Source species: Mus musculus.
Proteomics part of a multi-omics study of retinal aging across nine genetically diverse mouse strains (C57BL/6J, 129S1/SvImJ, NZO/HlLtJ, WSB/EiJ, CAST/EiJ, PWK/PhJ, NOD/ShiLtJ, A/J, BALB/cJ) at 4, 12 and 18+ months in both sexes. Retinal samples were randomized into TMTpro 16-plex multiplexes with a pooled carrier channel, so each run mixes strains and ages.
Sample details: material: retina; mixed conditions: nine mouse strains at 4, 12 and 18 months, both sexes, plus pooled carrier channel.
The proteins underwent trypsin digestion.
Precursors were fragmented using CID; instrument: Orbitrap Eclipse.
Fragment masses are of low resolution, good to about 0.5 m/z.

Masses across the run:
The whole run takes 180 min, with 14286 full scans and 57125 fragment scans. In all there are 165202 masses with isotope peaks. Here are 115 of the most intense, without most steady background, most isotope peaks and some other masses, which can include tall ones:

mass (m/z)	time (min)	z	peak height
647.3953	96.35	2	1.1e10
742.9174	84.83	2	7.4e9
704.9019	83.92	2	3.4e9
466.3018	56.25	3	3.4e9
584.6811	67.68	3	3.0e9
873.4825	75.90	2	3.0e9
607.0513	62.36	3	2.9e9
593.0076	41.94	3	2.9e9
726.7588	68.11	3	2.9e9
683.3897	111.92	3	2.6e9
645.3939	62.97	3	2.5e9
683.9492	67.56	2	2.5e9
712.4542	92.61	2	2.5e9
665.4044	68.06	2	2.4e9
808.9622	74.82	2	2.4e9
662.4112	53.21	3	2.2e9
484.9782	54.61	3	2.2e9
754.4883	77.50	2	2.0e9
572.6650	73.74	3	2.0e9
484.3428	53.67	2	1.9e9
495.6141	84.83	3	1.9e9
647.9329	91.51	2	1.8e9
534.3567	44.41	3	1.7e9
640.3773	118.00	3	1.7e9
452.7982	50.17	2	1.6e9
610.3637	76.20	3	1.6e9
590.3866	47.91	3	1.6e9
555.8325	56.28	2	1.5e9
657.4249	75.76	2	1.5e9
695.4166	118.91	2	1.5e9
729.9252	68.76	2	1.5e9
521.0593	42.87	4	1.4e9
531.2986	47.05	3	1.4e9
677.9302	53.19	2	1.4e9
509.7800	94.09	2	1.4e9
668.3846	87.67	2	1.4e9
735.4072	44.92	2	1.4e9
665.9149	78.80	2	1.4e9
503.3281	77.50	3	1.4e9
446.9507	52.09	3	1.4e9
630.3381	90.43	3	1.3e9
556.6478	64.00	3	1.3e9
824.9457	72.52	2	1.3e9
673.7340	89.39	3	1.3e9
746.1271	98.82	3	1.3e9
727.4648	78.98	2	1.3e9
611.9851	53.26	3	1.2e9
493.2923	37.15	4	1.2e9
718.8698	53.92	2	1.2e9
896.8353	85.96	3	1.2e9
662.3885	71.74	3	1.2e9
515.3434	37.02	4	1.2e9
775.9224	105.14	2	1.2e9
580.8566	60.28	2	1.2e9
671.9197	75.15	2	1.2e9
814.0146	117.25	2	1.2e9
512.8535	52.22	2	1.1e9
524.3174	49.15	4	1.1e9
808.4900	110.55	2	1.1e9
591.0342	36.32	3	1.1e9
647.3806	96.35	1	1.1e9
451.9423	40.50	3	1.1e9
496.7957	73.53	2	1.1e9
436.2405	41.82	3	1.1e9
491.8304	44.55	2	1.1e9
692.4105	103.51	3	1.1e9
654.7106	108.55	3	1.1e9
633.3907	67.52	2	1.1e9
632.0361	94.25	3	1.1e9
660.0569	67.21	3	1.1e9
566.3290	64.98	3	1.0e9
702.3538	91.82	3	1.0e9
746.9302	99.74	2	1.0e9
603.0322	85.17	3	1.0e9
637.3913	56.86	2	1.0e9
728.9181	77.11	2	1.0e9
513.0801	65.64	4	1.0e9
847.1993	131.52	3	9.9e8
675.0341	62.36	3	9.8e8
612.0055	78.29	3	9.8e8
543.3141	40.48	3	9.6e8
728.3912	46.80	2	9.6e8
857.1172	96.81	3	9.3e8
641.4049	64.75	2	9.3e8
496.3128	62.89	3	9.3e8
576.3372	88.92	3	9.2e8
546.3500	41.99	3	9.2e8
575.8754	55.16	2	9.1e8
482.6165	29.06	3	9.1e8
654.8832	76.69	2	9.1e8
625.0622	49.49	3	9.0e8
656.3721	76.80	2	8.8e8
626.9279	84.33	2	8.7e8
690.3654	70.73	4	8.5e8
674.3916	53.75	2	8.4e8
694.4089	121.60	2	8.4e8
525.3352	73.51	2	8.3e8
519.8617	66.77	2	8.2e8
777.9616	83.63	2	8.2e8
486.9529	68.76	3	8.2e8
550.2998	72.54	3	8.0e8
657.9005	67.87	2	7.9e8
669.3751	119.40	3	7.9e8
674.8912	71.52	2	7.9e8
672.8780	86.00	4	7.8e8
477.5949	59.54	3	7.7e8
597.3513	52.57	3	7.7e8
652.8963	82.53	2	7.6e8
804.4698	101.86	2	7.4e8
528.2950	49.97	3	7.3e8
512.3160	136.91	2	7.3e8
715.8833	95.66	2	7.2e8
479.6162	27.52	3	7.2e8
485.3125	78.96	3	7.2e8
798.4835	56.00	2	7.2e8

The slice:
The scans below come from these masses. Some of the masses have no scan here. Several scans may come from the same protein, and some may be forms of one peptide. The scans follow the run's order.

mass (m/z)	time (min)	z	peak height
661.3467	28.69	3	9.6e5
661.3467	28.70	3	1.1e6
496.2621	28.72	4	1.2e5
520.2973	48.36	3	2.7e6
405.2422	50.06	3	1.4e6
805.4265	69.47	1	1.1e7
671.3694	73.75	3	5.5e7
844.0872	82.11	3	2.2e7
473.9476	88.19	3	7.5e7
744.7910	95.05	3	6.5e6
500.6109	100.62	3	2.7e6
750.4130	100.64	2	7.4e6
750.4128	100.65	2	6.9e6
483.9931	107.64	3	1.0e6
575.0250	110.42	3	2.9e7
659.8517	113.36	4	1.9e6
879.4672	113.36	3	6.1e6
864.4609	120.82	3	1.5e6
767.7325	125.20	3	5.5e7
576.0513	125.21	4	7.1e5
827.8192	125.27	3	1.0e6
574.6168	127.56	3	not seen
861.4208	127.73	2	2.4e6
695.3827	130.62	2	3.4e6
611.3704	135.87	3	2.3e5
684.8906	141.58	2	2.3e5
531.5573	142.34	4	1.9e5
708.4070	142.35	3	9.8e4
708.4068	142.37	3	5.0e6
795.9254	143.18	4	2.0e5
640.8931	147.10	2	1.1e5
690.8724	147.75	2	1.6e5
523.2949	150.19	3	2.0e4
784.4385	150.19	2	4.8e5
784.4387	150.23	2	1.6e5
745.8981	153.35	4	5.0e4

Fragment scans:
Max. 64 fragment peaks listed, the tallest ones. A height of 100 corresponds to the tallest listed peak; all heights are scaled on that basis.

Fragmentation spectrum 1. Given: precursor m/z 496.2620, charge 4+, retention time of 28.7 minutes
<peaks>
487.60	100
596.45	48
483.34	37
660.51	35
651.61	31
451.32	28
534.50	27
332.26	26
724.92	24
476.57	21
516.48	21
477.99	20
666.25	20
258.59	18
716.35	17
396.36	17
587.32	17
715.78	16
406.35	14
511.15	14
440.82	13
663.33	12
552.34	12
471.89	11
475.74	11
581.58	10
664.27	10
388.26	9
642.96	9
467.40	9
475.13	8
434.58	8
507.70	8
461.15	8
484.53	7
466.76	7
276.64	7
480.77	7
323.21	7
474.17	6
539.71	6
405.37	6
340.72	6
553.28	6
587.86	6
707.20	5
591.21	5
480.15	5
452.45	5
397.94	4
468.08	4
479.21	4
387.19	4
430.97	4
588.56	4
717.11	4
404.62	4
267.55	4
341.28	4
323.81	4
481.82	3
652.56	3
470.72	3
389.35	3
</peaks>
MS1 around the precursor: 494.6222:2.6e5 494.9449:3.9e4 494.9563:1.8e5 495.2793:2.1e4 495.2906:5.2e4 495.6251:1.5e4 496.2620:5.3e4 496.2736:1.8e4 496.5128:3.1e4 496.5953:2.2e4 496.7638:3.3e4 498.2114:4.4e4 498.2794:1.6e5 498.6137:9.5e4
Call: [TMTpro]-TQEQC[Carbamidomethyl]VHNETK[TMTpro]
Est. probability: 99%
Also possible: n/a
Peak assignments:
406.35,b1
451.32,y1
452.45,y1 isotope
466.76,y5++
476.57,b5++
516.48,y6++
552.34,y2
553.28,y2 isotope
596.45,y7++
651.61,b8++
660.51,y8++
663.33,b3
715.78,b9++ or y9-H2O++
724.92,y9++

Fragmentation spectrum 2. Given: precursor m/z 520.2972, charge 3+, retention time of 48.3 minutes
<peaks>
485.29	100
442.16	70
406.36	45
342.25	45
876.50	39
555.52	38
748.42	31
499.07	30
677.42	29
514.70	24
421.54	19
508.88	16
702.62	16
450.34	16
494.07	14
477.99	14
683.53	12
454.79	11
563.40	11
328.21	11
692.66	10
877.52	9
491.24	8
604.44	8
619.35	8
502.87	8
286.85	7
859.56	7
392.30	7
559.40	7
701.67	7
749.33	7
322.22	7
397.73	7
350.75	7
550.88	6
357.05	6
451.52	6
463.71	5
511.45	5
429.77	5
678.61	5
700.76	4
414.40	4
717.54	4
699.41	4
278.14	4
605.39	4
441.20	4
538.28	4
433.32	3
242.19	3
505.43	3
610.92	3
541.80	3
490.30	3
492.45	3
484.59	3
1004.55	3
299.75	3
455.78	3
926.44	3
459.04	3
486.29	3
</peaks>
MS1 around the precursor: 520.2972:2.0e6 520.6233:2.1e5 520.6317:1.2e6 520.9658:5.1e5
Call: [TMTpro]-HLQQANIQFR
Est. probability: 99%
Also possible: n/a
Peak assignments:
322.22,y2
342.25,b3++
406.36,b4++
414.40,a1
442.16,b5++
450.34,y3
451.52,y3 isotope
499.07,b6++
502.87,y8++
514.70,p-H2O+++
555.52,b7++
559.40,y9++
563.40,y4
677.42,y5
678.61,y5 isotope
683.53,b3
748.42,y6
749.33,y6 isotope
876.50,y7
877.52,y7 isotope
1004.55,y8

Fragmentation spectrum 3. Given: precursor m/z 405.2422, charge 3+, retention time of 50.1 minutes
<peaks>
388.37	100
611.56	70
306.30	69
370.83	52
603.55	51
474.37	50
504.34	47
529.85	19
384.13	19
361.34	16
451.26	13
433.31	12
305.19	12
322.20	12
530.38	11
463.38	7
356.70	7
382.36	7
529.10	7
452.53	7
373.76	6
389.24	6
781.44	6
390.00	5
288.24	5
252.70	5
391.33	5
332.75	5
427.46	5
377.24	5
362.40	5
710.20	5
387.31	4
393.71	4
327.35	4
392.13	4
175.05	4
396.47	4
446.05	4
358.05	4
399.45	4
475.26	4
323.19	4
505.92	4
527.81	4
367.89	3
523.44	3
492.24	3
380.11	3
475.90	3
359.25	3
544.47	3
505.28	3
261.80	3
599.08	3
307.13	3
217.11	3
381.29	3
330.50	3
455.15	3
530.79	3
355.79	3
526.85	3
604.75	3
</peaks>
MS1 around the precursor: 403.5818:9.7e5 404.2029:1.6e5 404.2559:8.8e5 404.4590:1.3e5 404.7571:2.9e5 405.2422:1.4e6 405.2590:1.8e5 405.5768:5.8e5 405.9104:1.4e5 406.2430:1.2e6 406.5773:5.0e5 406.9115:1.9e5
Call: [TMTpro]-QAVHLWR
Est. probability: 98%
Also possible: n/a
Peak assignments:
306.30,y4++
361.34,y2
362.40,y2 isotope
370.83,b4++
433.31,b1
474.37,y3
475.26,y3 isotope
504.34,b2
505.28,b2 isotope
603.55,b3
611.56,y4
781.44,y6

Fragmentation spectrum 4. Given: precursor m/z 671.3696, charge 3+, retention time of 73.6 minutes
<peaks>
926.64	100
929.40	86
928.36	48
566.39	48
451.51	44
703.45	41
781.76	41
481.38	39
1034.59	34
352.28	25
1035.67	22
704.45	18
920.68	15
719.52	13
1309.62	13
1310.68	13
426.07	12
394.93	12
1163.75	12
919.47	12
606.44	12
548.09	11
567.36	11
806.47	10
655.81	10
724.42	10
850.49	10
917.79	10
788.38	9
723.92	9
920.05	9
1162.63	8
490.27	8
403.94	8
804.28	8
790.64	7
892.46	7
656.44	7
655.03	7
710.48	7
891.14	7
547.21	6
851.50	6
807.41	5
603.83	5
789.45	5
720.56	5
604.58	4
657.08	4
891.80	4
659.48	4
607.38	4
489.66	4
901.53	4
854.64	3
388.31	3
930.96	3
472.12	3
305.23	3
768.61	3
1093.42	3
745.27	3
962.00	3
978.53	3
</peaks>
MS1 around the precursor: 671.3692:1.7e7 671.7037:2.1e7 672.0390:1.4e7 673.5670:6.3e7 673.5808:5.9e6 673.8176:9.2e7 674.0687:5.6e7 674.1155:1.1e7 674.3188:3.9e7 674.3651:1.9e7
Call: [TMTpro]-TAELSLDQFHDK[TMTpro]
Est. probability: 99%
Also possible: n/a
Peak assignments:
352.28,y3++
426.07,y4++ or y8-H2O+++
451.51,y1 or b6-H2O++
566.39,y2
567.36,y2 isotope
603.83,y7++
606.44,b3
607.38,b3 isotope
655.81,b9++
703.45,y3
704.45,y3 isotope
719.52,b4
720.56,b4 isotope
723.92,b10++
768.61,y10++
781.76,b11++
788.38,b5-H2O
789.45,b5-H2O isotope
804.28,y11++
806.47,b5
807.41,b5 isotope
850.49,y4
851.50,y4 isotope
901.53,b6-H2O
919.47,b6
978.53,y5
1034.59,b7
1035.67,b7 isotope
1093.42,y6
1162.63,b8
1309.62,b9
1310.68,b9 isotope

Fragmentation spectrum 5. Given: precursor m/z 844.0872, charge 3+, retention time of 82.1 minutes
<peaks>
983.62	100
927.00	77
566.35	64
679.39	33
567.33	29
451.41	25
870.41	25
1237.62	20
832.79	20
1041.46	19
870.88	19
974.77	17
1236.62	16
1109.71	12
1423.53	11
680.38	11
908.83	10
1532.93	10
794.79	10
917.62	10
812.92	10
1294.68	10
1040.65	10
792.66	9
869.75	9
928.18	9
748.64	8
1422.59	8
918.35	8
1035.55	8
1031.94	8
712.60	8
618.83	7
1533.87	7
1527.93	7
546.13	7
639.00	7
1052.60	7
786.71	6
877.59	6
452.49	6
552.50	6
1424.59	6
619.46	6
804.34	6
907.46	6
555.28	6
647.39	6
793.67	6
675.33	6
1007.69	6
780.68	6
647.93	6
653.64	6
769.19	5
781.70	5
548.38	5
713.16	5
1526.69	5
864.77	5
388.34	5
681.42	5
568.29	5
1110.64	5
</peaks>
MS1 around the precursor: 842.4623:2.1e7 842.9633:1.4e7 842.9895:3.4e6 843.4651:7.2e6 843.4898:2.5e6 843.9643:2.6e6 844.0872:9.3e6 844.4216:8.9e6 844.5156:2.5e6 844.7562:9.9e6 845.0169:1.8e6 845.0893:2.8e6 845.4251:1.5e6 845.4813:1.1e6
Call: [Acetyl]-MDQEEEK[TMTpro]GEGGSDLLDK[TMTpro]
Est. probability: 99%
Also possible: n/a
Peak assignments:
451.41,y1
452.49,y1 isotope
546.13,b4
548.38,y2-H2O
555.28,y8++
566.35,y2
567.33,y2 isotope
618.83,b7++
675.33,b5
679.39,y3
680.38,y3 isotope
792.66,y4
793.67,y4 isotope
804.34,b6
869.75,b13++
907.46,y5
917.62,b14-H2O++
1040.65,b16++
1236.62,b7
1237.62,y9
1294.68,y10
1422.59,b9

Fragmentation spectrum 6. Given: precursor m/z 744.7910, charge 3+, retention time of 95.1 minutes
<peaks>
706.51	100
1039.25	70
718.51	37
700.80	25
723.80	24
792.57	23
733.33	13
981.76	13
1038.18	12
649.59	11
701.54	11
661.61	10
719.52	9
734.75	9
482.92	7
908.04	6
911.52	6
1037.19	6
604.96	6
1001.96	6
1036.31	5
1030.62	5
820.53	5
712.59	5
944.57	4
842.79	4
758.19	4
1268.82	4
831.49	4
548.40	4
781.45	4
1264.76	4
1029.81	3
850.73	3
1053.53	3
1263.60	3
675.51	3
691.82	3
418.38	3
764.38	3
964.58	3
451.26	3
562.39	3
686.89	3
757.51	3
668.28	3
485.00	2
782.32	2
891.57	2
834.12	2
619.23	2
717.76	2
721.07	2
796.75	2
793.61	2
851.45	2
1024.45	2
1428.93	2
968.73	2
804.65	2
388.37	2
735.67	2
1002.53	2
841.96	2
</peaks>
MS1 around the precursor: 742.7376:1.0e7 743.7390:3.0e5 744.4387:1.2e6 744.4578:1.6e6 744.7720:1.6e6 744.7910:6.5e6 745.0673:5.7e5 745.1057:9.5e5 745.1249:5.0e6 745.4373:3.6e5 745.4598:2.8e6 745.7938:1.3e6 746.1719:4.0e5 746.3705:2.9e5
Call: [TMTpro]-LNK[TMTpro]PFLFDTK[TMTpro]P
Est. probability: 99%
Also possible: n/a
Peak assignments:
418.38,b1
482.92,b3++
548.40,y2
604.96,b5++
649.59,y3
661.61,b6++
700.80,b10-H2O+++ or b10-NH3+++
706.51,b10+++
734.75,b7++
764.38,y4
792.57,b8++
908.04,y10++
911.52,y5
964.58,b3
1268.82,y8

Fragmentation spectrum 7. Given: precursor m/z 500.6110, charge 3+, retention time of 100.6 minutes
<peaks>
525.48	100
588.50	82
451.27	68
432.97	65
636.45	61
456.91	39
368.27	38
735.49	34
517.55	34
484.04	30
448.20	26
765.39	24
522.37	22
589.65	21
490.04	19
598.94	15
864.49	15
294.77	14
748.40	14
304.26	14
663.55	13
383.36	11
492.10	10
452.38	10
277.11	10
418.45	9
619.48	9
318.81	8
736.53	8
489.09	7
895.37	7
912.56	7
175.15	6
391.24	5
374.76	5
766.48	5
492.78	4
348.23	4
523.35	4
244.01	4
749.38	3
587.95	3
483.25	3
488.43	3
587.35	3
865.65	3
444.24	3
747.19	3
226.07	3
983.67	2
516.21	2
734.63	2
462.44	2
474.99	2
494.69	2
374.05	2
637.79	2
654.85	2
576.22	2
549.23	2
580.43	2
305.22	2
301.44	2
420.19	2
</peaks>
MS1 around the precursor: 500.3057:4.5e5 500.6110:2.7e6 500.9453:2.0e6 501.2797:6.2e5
Call: [TMTpro]-IVAFENAFER
Est. probability: 99%
Also possible: n/a
Peak assignments:
175.15,y1
294.77,b3++
304.26,y2
318.81,y5++
383.36,y6++
418.45,b1
432.97,b5++
448.20,y7-H2O++ or y7-NH3++
451.27,y3
452.38,y3 isotope
456.91,y7++
490.04,b6++
492.10,y8++
517.55,b2
522.37,y4
523.35,y4 isotope
525.48,b7++
588.50,b3
589.65,b3 isotope
598.94,b8++
636.45,y5
663.55,b9++
735.49,b4
736.53,b4 isotope
748.40,y6-NH3
749.38,y6-NH3 isotope
765.39,y6
766.48,y6 isotope
864.49,b5
865.65,b5 isotope
912.56,y7
983.67,y8

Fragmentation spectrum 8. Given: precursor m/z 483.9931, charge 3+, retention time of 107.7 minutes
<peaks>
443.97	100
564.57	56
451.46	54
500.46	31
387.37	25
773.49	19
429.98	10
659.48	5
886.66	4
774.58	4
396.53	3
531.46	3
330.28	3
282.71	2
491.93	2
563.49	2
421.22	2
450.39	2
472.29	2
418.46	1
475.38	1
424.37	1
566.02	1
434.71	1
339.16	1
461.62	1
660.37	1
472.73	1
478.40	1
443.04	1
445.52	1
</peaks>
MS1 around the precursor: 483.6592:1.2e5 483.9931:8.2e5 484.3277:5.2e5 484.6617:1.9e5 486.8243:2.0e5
Call: [TMTpro]-LLQNLLK[TMTpro]
Est. probability: 90%
Also possible: [TMTpro]-LLQNLIK[TMTpro], 5%; [TMTpro]-LLQNILK[TMTpro], 5%
The sequence fits with Ile and with Leu.
Peak assignments (top candidate):
282.71,y2++
387.37,b4++
396.53,y4++
443.97,b5++
451.46,y1
500.46,b6++
531.46,b2
564.57,y2
659.48,b3
660.37,b3 isotope
773.49,b4
886.66,b5

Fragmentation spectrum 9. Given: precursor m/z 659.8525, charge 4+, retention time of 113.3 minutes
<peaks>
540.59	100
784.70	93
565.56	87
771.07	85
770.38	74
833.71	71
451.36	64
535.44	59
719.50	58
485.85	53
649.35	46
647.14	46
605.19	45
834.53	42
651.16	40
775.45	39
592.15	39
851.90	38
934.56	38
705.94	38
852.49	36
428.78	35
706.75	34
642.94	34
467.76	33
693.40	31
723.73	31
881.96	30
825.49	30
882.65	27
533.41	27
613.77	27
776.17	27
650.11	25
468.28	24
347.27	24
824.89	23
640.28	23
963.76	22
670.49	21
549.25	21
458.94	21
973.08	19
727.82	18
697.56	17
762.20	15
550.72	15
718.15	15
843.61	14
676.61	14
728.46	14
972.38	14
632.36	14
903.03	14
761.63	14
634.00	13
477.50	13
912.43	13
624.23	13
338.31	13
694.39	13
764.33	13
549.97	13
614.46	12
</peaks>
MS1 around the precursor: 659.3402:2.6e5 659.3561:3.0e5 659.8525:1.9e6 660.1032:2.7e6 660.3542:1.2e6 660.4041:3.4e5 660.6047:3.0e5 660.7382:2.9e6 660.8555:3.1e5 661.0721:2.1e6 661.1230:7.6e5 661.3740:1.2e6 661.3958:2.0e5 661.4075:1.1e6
Call: [TMTpro]-EVWNTYELDLVNYQNK[TMTpro]
Est. probability: 99%
Also possible: n/a
Peak assignments:
347.27,y3++
451.36,y1
533.41,b2
565.56,y2
649.35,y8++
670.49,b8++
693.40,y3
694.39,y3 isotope
705.94,y9++
719.50,b3
770.38,y10++
784.70,b10++
851.90,y11++
934.56,b5
963.76,b13-H2O++

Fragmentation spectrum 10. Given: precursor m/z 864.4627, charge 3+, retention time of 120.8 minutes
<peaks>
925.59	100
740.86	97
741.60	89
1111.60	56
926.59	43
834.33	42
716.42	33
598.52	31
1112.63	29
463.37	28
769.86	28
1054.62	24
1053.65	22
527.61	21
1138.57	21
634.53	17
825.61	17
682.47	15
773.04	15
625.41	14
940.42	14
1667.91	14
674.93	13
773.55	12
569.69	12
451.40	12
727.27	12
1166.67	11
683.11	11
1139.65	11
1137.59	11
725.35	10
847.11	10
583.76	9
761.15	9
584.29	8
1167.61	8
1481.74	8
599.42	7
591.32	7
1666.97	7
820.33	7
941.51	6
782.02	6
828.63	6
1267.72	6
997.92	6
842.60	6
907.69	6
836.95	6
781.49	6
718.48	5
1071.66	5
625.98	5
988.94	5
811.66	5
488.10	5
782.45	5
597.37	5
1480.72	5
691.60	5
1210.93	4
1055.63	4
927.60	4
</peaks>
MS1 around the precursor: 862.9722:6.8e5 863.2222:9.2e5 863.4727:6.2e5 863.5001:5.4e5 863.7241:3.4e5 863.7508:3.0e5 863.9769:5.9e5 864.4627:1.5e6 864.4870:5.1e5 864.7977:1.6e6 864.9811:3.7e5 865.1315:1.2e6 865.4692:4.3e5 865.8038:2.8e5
Call: [TMTpro]-DDELYILTNVGEPTEFK[TMTpro]
Est. probability: 99%
Also possible: n/a
Peak assignments:
451.40,y1
463.37,y5++
598.52,y2
599.42,y2 isotope
625.41,b8-H2O++
634.53,b8++
682.47,b9-H2O++
691.60,b9++
740.86,b10++
769.86,y11++ or b11++
828.63,y4
834.33,b12++
925.59,y5
926.59,y5 isotope
940.42,b5
941.51,b5 isotope
1053.65,b6
1054.62,y6
1055.63,y6 isotope
1111.60,y7
1112.63,y7 isotope
1166.67,b7
1167.61,b7 isotope
1267.72,b8
1480.72,b10
1666.97,b12

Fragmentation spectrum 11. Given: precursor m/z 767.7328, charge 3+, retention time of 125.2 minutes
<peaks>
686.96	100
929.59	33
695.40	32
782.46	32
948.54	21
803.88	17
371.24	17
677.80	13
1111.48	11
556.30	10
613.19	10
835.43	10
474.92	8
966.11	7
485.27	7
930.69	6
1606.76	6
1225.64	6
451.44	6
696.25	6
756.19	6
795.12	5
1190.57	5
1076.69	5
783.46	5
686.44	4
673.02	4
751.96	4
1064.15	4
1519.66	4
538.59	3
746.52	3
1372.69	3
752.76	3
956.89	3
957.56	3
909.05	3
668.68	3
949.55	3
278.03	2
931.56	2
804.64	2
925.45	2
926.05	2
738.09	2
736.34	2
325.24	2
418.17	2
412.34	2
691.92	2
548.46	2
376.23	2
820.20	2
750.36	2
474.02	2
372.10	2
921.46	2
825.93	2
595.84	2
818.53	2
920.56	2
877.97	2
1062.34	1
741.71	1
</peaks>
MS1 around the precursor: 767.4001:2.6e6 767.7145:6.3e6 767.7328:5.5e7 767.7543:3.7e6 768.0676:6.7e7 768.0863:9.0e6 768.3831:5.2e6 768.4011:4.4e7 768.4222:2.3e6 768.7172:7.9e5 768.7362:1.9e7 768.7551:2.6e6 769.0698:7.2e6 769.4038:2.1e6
Call: [TMTpro]-ATENDIYNFFSPLNPVR
Est. probability: 99%
Also possible: n/a
Peak assignments:
371.24,y3
372.10,y3 isotope
376.23,b1
485.27,y4
556.30,b7++
613.19,b8++
677.80,b9-H2O++ or y11++
686.96,b9++
695.40,y6
696.25,y6 isotope
782.46,y7
783.46,y7 isotope
803.88,b11++
835.43,b5
909.05,b13++
929.59,y8
930.69,y8 isotope
948.54,b6
949.55,b6 isotope
966.11,b14++
1064.15,b16++
1076.69,y9
1111.48,b7
1190.57,y10
1225.64,b8
1372.69,b9
1519.66,b10
1606.76,b11

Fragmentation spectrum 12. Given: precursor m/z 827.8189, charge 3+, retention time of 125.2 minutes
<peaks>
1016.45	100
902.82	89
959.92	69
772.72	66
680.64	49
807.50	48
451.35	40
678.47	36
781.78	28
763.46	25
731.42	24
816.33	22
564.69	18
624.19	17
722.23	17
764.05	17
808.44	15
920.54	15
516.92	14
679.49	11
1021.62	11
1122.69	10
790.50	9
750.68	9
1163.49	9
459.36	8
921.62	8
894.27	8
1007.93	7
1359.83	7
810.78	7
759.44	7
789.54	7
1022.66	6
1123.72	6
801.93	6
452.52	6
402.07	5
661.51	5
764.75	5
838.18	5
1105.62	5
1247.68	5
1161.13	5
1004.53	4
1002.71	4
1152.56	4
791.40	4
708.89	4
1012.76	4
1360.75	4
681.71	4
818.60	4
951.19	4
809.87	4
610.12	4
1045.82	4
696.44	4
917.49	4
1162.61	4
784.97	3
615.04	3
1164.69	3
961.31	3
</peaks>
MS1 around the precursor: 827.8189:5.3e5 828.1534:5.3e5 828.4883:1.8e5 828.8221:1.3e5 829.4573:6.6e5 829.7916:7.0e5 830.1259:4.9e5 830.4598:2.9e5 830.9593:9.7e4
Call: [TMTpro]-RILDDDTIITTLENLK[TMTpro]
Est. probability: 99%
Also possible: n/a
Peak assignments:
451.35,y1
452.52,y1 isotope
459.36,b5++
516.92,b6++
624.19,b8++
661.51,y3-NH3
678.47,y3
679.49,y3 isotope
680.64,b9++
722.23,b10-H2O++ or b10-NH3++
731.42,b10++
772.72,b11-H2O++
781.78,b11++
789.54,y4-H2O
790.50,y4-NH3
791.40,y4-NH3 isotope
807.50,y4
808.44,y4 isotope
838.18,b12++
902.82,b13++
917.49,b5
920.54,y5
921.62,y5 isotope
959.92,b14++
1016.45,b15++
1021.62,y6
1022.66,y6 isotope
1122.69,y7
1123.72,y7 isotope
1359.83,b9
1360.75,b9 isotope

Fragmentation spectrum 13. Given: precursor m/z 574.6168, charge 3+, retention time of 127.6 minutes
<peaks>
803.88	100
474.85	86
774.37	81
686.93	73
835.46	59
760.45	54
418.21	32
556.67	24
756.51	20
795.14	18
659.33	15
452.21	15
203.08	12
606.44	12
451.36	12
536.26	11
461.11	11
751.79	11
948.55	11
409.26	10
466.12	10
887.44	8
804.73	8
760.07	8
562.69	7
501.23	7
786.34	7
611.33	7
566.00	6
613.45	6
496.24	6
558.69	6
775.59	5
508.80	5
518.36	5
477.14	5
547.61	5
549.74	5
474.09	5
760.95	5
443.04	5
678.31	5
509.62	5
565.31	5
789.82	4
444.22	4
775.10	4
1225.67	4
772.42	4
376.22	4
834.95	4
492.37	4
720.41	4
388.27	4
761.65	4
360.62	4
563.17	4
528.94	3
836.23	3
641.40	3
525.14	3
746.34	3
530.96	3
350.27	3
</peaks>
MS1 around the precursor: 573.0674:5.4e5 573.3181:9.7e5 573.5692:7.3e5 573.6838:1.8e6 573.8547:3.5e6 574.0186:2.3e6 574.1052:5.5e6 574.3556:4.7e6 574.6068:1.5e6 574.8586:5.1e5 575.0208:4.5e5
Against scan 11, this peptide measures about 579.35 Da lighter. The peaks in common include that scan's b1, b5, b6, b7++, b8, b8++, b9++ and b11++. Shifted by that mass: scan 11's y7 to 203.08 (y2 here), y8 to 350.27 (y3 here), y10 to 611.33 (y5 here).
Call: [TMTpro]-ATENDIYNFFSP
Est. probability: 99%
Also possible: n/a
Peak assignments:
203.08,y2
350.27,y3
376.22,b1
418.21,b5++
474.85,b6++
556.67,b7++
606.44,b3
611.33,y5
613.45,b8++
686.93,b9++
720.41,b4
760.45,b10++
774.37,y6
795.14,b11-H2O++
803.88,b11++
835.46,b5
887.44,y7
948.55,b6
1225.67,b8

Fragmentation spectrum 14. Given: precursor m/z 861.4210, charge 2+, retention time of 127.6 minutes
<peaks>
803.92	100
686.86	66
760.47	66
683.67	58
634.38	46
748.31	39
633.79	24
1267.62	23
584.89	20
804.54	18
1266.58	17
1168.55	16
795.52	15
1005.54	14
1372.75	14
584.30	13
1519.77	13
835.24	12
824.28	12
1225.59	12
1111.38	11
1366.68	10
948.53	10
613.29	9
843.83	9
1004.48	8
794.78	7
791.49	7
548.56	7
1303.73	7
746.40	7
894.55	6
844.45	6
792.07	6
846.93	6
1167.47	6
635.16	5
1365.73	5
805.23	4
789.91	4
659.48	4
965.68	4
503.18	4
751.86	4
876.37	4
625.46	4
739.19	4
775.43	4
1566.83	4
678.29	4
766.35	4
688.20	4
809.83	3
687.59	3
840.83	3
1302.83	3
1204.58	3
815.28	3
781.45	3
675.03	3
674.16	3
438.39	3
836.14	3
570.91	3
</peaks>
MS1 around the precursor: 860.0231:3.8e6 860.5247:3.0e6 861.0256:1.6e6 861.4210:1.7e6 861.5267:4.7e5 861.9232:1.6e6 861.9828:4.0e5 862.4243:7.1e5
Same neutral mass as scan 13, at another charge and at about the same time. Shared peaks include scan 13's b5, b6 and b8.
Call: [TMTpro]-ATENDIYNFFSP
Est. probability: 90%
Also possible: n/a
Peak assignments:
835.24,b5
836.14,b5 isotope
948.53,b6
1225.59,b8
1372.75,b9
1519.77,b10

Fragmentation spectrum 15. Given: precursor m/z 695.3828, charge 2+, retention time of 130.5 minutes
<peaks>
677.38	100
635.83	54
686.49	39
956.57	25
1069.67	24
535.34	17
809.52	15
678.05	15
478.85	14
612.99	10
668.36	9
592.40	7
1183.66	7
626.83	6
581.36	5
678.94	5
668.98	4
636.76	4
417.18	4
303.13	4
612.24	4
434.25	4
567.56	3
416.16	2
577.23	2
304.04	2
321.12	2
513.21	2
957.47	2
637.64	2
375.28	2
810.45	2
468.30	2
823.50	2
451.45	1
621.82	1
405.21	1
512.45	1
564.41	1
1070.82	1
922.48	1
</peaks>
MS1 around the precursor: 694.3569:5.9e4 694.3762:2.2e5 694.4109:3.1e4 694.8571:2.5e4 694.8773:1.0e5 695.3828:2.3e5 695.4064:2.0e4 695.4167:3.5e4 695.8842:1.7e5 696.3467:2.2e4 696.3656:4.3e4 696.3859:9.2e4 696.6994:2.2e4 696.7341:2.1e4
Call: [TMTpro]-YVELFLNST
Est. probability: 99%
Also possible: n/a
Peak assignments:
303.13,y3-H2O
416.16,y4-H2O
417.18,y4-NH3
434.25,y4
468.30,b1
567.56,b2
581.36,y5
668.36,a3
677.38,y6-NH3
686.49,p-H2O++
809.52,b4
810.45,b4 isotope
956.57,b5
957.47,b5 isotope
1069.67,b6
1070.82,b6 isotope
1183.66,b7

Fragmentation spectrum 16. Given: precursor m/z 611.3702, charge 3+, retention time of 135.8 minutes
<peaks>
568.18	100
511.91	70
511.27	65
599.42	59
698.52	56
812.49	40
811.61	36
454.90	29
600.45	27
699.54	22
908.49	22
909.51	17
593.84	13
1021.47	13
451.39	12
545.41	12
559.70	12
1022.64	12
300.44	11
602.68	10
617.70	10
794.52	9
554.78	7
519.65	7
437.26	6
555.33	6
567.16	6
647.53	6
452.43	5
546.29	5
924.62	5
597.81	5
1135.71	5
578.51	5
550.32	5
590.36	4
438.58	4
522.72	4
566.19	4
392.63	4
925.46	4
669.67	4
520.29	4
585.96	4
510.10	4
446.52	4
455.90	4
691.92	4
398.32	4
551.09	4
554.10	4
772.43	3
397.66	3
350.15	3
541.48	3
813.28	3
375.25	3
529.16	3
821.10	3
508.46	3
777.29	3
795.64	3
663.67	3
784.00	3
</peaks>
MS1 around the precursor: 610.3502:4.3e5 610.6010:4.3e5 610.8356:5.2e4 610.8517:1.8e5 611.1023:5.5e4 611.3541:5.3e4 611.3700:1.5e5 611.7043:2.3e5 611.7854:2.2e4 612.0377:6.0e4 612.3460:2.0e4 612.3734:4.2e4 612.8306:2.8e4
Call: [TMTpro]-INDFNLIVPILTR
Est. probability: 99%
Also possible: n/a
Peak assignments:
300.44,y5++
511.27,b6++
568.18,b7++
593.84,y10++
599.42,y5
600.45,y5 isotope
617.70,b8++
647.53,b3
698.52,y6
699.54,y6 isotope
794.52,b4
795.64,b4 isotope
811.61,y7
908.49,b5
924.62,y8
1021.47,b6

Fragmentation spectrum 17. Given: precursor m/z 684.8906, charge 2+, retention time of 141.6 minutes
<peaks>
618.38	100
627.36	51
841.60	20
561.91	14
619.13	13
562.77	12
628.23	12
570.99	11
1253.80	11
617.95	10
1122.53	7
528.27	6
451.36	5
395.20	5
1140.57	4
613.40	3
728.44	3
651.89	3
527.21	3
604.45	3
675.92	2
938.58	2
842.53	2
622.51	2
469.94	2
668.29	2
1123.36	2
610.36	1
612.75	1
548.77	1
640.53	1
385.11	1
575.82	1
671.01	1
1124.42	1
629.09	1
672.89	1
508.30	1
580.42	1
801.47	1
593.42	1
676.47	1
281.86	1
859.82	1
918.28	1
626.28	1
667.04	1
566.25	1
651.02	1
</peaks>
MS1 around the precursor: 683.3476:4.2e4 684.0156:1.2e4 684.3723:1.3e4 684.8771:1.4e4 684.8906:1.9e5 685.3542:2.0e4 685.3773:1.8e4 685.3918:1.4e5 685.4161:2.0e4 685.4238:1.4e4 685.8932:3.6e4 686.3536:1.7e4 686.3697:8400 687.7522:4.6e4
Call: [TMTpro]-YFILPDSLP
Est. probability: 90%
Also possible: n/a
Peak assignments:
528.27,y5
675.92,p-H2O++
728.44,b3
841.60,b4
842.53,b4 isotope
938.58,b5
1122.53,b7-H2O
1123.36,b7-H2O isotope
1140.57,b7
1253.80,b8

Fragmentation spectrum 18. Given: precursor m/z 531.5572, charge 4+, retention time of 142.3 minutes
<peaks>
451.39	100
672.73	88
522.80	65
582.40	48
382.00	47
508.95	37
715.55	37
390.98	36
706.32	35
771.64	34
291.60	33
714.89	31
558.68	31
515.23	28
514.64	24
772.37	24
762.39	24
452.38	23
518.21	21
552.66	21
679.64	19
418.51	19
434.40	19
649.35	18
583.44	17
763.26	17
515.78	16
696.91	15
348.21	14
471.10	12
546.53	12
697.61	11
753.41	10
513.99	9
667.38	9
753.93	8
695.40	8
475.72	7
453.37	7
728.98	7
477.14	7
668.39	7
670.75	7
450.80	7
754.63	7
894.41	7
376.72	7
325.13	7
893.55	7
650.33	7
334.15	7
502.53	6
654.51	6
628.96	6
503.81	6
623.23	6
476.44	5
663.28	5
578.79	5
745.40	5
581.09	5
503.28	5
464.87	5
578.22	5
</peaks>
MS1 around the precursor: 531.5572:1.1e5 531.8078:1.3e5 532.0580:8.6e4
Call: [TMTpro]-FQSISTEFLALMK[TMTpro]
Est. probability: 99%
Also possible: n/a
Peak assignments:
434.40,y1-NH3 or b5++
451.39,y1
513.99,y6++
582.40,y2
583.44,y2 isotope
628.96,y8++
649.35,b3-H2O
667.38,b3
672.73,y9++
679.64,b9++
695.40,y3
714.89,b10++
728.98,y10++
762.39,b4-H2O or b11-H2O++
771.64,b11++
772.37,y11++

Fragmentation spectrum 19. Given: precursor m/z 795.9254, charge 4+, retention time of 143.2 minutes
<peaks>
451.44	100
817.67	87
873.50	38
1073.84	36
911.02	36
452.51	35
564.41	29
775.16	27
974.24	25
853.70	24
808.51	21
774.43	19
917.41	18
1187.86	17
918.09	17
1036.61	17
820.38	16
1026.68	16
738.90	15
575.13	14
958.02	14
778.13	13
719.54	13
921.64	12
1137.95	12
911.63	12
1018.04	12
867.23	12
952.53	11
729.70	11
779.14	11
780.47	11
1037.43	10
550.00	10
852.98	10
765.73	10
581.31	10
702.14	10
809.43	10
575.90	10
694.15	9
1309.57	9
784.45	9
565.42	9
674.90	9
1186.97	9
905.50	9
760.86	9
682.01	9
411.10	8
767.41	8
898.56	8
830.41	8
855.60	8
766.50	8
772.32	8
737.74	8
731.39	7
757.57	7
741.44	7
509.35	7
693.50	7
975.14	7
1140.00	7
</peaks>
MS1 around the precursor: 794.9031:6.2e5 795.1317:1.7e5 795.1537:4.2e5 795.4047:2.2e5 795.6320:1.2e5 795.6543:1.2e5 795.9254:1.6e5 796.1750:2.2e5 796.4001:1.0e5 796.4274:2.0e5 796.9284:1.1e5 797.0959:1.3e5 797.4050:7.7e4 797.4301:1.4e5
Call: [TMTpro]-LDGETTDLQDQIAELQAQVDELK[TMTpro]
Est. probability: 99%
Also possible: n/a
Peak assignments:
451.44,y1
452.51,y1 isotope
564.41,y2
565.42,y2 isotope
693.50,y3
719.54,b4
760.86,b11++
774.43,y11++
808.51,y4
809.43,y4 isotope
817.67,b12++
820.38,b5
852.98,b13++
917.41,b14++
921.64,b6
952.53,y14++
974.24,b15++
1036.61,b7
1037.43,b7 isotope
1073.84,b17++
1137.95,b18++
1309.57,b21++

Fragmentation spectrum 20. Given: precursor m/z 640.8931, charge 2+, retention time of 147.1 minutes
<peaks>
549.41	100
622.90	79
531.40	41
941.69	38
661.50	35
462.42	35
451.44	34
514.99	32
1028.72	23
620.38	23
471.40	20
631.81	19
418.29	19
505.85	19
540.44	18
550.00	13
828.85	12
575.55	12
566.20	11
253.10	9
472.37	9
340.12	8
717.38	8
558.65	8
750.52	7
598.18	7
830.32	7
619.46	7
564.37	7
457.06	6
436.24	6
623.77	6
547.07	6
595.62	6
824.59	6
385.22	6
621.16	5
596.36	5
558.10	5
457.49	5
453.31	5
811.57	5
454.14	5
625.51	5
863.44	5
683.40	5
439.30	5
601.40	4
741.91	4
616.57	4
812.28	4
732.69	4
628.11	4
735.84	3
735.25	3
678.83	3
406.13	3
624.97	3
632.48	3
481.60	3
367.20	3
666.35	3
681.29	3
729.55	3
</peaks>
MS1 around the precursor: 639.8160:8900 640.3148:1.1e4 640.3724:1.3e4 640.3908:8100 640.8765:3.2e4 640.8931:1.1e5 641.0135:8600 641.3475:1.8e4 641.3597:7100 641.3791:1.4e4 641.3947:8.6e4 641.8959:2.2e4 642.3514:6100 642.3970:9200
Call: [TMTpro]-ILLPSLSSF
Est. probability: 99%
Also possible: n/a
Peak assignments:
253.10,y2
340.12,y3
418.29,b1
453.31,y4
531.40,b2
540.44,y5
616.57,a3
619.46,y6-H2O
631.81,p-H2O++
750.52,y7
828.85,b5
863.44,y8
941.69,b6
1028.72,b7

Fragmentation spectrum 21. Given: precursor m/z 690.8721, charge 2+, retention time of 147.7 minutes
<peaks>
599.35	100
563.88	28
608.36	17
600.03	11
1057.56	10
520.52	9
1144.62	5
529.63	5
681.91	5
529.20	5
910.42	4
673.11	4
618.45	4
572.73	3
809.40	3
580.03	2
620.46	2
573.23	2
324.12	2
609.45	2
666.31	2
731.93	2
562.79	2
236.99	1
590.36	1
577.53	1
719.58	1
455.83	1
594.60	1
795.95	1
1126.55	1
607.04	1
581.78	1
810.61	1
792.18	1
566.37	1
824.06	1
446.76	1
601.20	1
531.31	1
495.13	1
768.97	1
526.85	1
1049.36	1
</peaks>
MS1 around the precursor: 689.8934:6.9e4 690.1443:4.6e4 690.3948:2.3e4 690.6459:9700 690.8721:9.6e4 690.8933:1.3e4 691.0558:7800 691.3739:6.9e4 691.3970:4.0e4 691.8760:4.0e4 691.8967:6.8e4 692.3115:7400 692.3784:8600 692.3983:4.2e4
Call: [TMTpro]-LLYDTFSAF
Est. probability: 85%
Also possible: anything else, 15%
Peak assignments:
681.91,p-H2O++
809.40,b4
910.42,b5
1057.56,b6
1144.62,b7

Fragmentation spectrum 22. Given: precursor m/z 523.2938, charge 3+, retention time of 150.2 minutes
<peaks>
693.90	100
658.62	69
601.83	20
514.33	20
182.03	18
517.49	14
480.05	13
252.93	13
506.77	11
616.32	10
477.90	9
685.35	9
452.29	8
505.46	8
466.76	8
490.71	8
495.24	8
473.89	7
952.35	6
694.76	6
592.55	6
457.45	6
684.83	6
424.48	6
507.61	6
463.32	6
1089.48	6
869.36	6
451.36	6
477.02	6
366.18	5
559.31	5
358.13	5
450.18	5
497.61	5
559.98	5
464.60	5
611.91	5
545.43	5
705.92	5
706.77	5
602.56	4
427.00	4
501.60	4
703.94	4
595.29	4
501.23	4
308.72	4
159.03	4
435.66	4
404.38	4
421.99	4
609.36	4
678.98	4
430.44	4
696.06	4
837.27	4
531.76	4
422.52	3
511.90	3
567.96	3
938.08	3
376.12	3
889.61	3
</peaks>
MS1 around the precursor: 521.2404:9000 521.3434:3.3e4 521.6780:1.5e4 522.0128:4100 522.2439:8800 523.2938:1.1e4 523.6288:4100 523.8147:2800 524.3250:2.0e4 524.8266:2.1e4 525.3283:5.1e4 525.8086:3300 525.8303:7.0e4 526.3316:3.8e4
Call: [TMTpro]-VLVDDGWILAY
Est. probability: 90%
Also possible: n/a
Peak assignments:
159.03,immonium W
182.03,y1
252.93,y2
366.18,y3
376.12,a1
452.29,b6++
601.83,b8++
616.32,b3
658.62,b9++
685.35,b10-H2O++ or b10-NH3++
693.90,b10++
837.27,y7
952.35,y8
1089.48,b7

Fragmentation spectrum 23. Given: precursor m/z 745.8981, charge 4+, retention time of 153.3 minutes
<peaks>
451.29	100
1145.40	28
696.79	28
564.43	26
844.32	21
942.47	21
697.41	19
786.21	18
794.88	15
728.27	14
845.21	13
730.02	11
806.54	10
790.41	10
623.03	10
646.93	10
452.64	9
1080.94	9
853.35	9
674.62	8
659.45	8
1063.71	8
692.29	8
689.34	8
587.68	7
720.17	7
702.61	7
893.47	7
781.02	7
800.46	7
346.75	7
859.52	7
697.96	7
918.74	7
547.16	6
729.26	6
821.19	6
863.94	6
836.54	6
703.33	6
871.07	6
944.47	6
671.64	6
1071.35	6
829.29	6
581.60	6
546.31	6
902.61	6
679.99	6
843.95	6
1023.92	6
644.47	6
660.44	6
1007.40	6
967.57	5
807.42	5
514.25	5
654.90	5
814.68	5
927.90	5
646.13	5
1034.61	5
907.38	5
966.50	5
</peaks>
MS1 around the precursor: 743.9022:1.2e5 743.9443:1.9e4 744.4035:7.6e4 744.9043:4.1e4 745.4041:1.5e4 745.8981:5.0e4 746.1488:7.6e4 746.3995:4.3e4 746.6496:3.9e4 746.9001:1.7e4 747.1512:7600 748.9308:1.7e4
Call: [Acetyl]-AEYGTLLQDLTNNITLEDLEQLK[TMTpro]
Est. probability: 90%
Also possible: n/a
Peak assignments:
346.75,y3++
451.29,y1
564.43,y2
790.41,b7
794.88,b14++
1080.94,b19++
1145.40,b20++

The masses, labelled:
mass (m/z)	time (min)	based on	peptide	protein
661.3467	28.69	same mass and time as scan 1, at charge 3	[TMTpro]-TQEQC[Carbamidomethyl]VHNETK[TMTpro]	Opa1
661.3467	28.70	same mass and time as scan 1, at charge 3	[TMTpro]-TQEQC[Carbamidomethyl]VHNETK[TMTpro]	Opa1
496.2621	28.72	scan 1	[TMTpro]-TQEQC[Carbamidomethyl]VHNETK[TMTpro]	Opa1
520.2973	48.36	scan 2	[TMTpro]-HLQQANIQFR	Dync1h1
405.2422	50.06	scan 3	[TMTpro]-QAVHLWR	Nipsnap1 (or a close relative)
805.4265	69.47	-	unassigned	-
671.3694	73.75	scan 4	[TMTpro]-TAELSLDQFHDK[TMTpro]	Canx
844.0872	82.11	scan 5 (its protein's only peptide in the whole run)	[Acetyl]-MDQEEEK[TMTpro]GEGGSDLLDK[TMTpro]	Pcp2 (rests on one peptide)
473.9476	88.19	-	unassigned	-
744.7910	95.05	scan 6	[TMTpro]-LNK[TMTpro]PFLFDTK[TMTpro]P	Canx
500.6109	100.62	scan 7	[TMTpro]-IVAFENAFER	Uso1
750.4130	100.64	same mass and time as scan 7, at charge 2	[TMTpro]-IVAFENAFER	Uso1
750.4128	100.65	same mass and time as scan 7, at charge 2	[TMTpro]-IVAFENAFER	Uso1
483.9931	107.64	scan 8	[TMTpro]-LLQNLLK[TMTpro]	Uso1 (or a close relative)
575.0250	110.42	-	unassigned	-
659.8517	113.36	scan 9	[TMTpro]-EVWNTYELDLVNYQNK[TMTpro]	Dync1h1
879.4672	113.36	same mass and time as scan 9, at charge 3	[TMTpro]-EVWNTYELDLVNYQNK[TMTpro]	Dync1h1
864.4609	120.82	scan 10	[TMTpro]-DDELYILTNVGEPTEFK[TMTpro]	Prepl
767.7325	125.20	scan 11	[TMTpro]-ATENDIYNFFSPLNPVR	Hnrnph1 (or a close relative)
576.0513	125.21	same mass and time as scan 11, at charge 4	[TMTpro]-ATENDIYNFFSPLNPVR	Hnrnph1 (or a close relative)
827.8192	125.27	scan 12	[TMTpro]-RILDDDTIITTLENLK[TMTpro]	Dync1h1
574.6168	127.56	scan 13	[TMTpro]-ATENDIYNFFSP	Hnrnph1 (or a close relative)
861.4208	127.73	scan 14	[TMTpro]-ATENDIYNFFSP	Hnrnph1 (or a close relative)
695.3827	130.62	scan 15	[TMTpro]-YVELFLNST	Hnrnph1 (or a close relative)
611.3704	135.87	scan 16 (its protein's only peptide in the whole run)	[TMTpro]-INDFNLIVPILTR	Dnajc28 (rests on one peptide)
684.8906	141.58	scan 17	[TMTpro]-YFILPDSLP	Snrpd1
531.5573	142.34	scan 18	[TMTpro]-FQSISTEFLALMK[TMTpro]	Dync1h1
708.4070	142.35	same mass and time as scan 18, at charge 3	[TMTpro]-FQSISTEFLALMK[TMTpro]	Dync1h1
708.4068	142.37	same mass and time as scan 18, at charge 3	[TMTpro]-FQSISTEFLALMK[TMTpro]	Dync1h1
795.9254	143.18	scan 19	[TMTpro]-LDGETTDLQDQIAELQAQVDELK[TMTpro]	Myh10
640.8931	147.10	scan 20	[TMTpro]-ILLPSLSSF	Get1
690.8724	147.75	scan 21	[TMTpro]-LLYDTFSAF	Sf3b4
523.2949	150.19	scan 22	[TMTpro]-VLVDDGWILAY	Prepl
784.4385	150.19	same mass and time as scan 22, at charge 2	[TMTpro]-VLVDDGWILAY	Prepl
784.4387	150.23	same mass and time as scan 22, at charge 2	[TMTpro]-VLVDDGWILAY	Prepl
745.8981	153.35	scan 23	[Acetyl]-AEYGTLLQDLTNNITLEDLEQLK[TMTpro]	Pea15

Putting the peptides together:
- Scans 2, 9, 12 and 18: 4 peptides of Cytoplasmic dynein 1 heavy chain 1 (Dync1h1, Q9JHU4). These scans cover residues 1466-1481, 1566-1578, 3533-3542 and 3757-3772 of its 4644 residues.
- Scans 4 and 6: 2 peptides of Calnexin (Canx, P35564). These scans cover residues 136-146 and 172-183 of its 591 residues.
- Scans 7 and 8: 2 peptides of General vesicular transport factor p115 (Uso1, Q9Z1Z0). These scans cover residues 203-212 and 235-241 of its 959 residues. 1 of the peptides could also come from a close relative.
- Scans 10 and 22: 2 peptides of Prolyl endopeptidase-like (Prepl, Q8C167). These scans cover residues 305-321 and 494-504 of its 725 residues.
- Scans 11, 13, 14 and 15: 3 peptides of Heterogeneous nuclear ribonucleoprotein H (Hnrnph1, O35737). These scans cover residues 300-316 and 356-364 of its 449 residues. Each could also come from a close relative.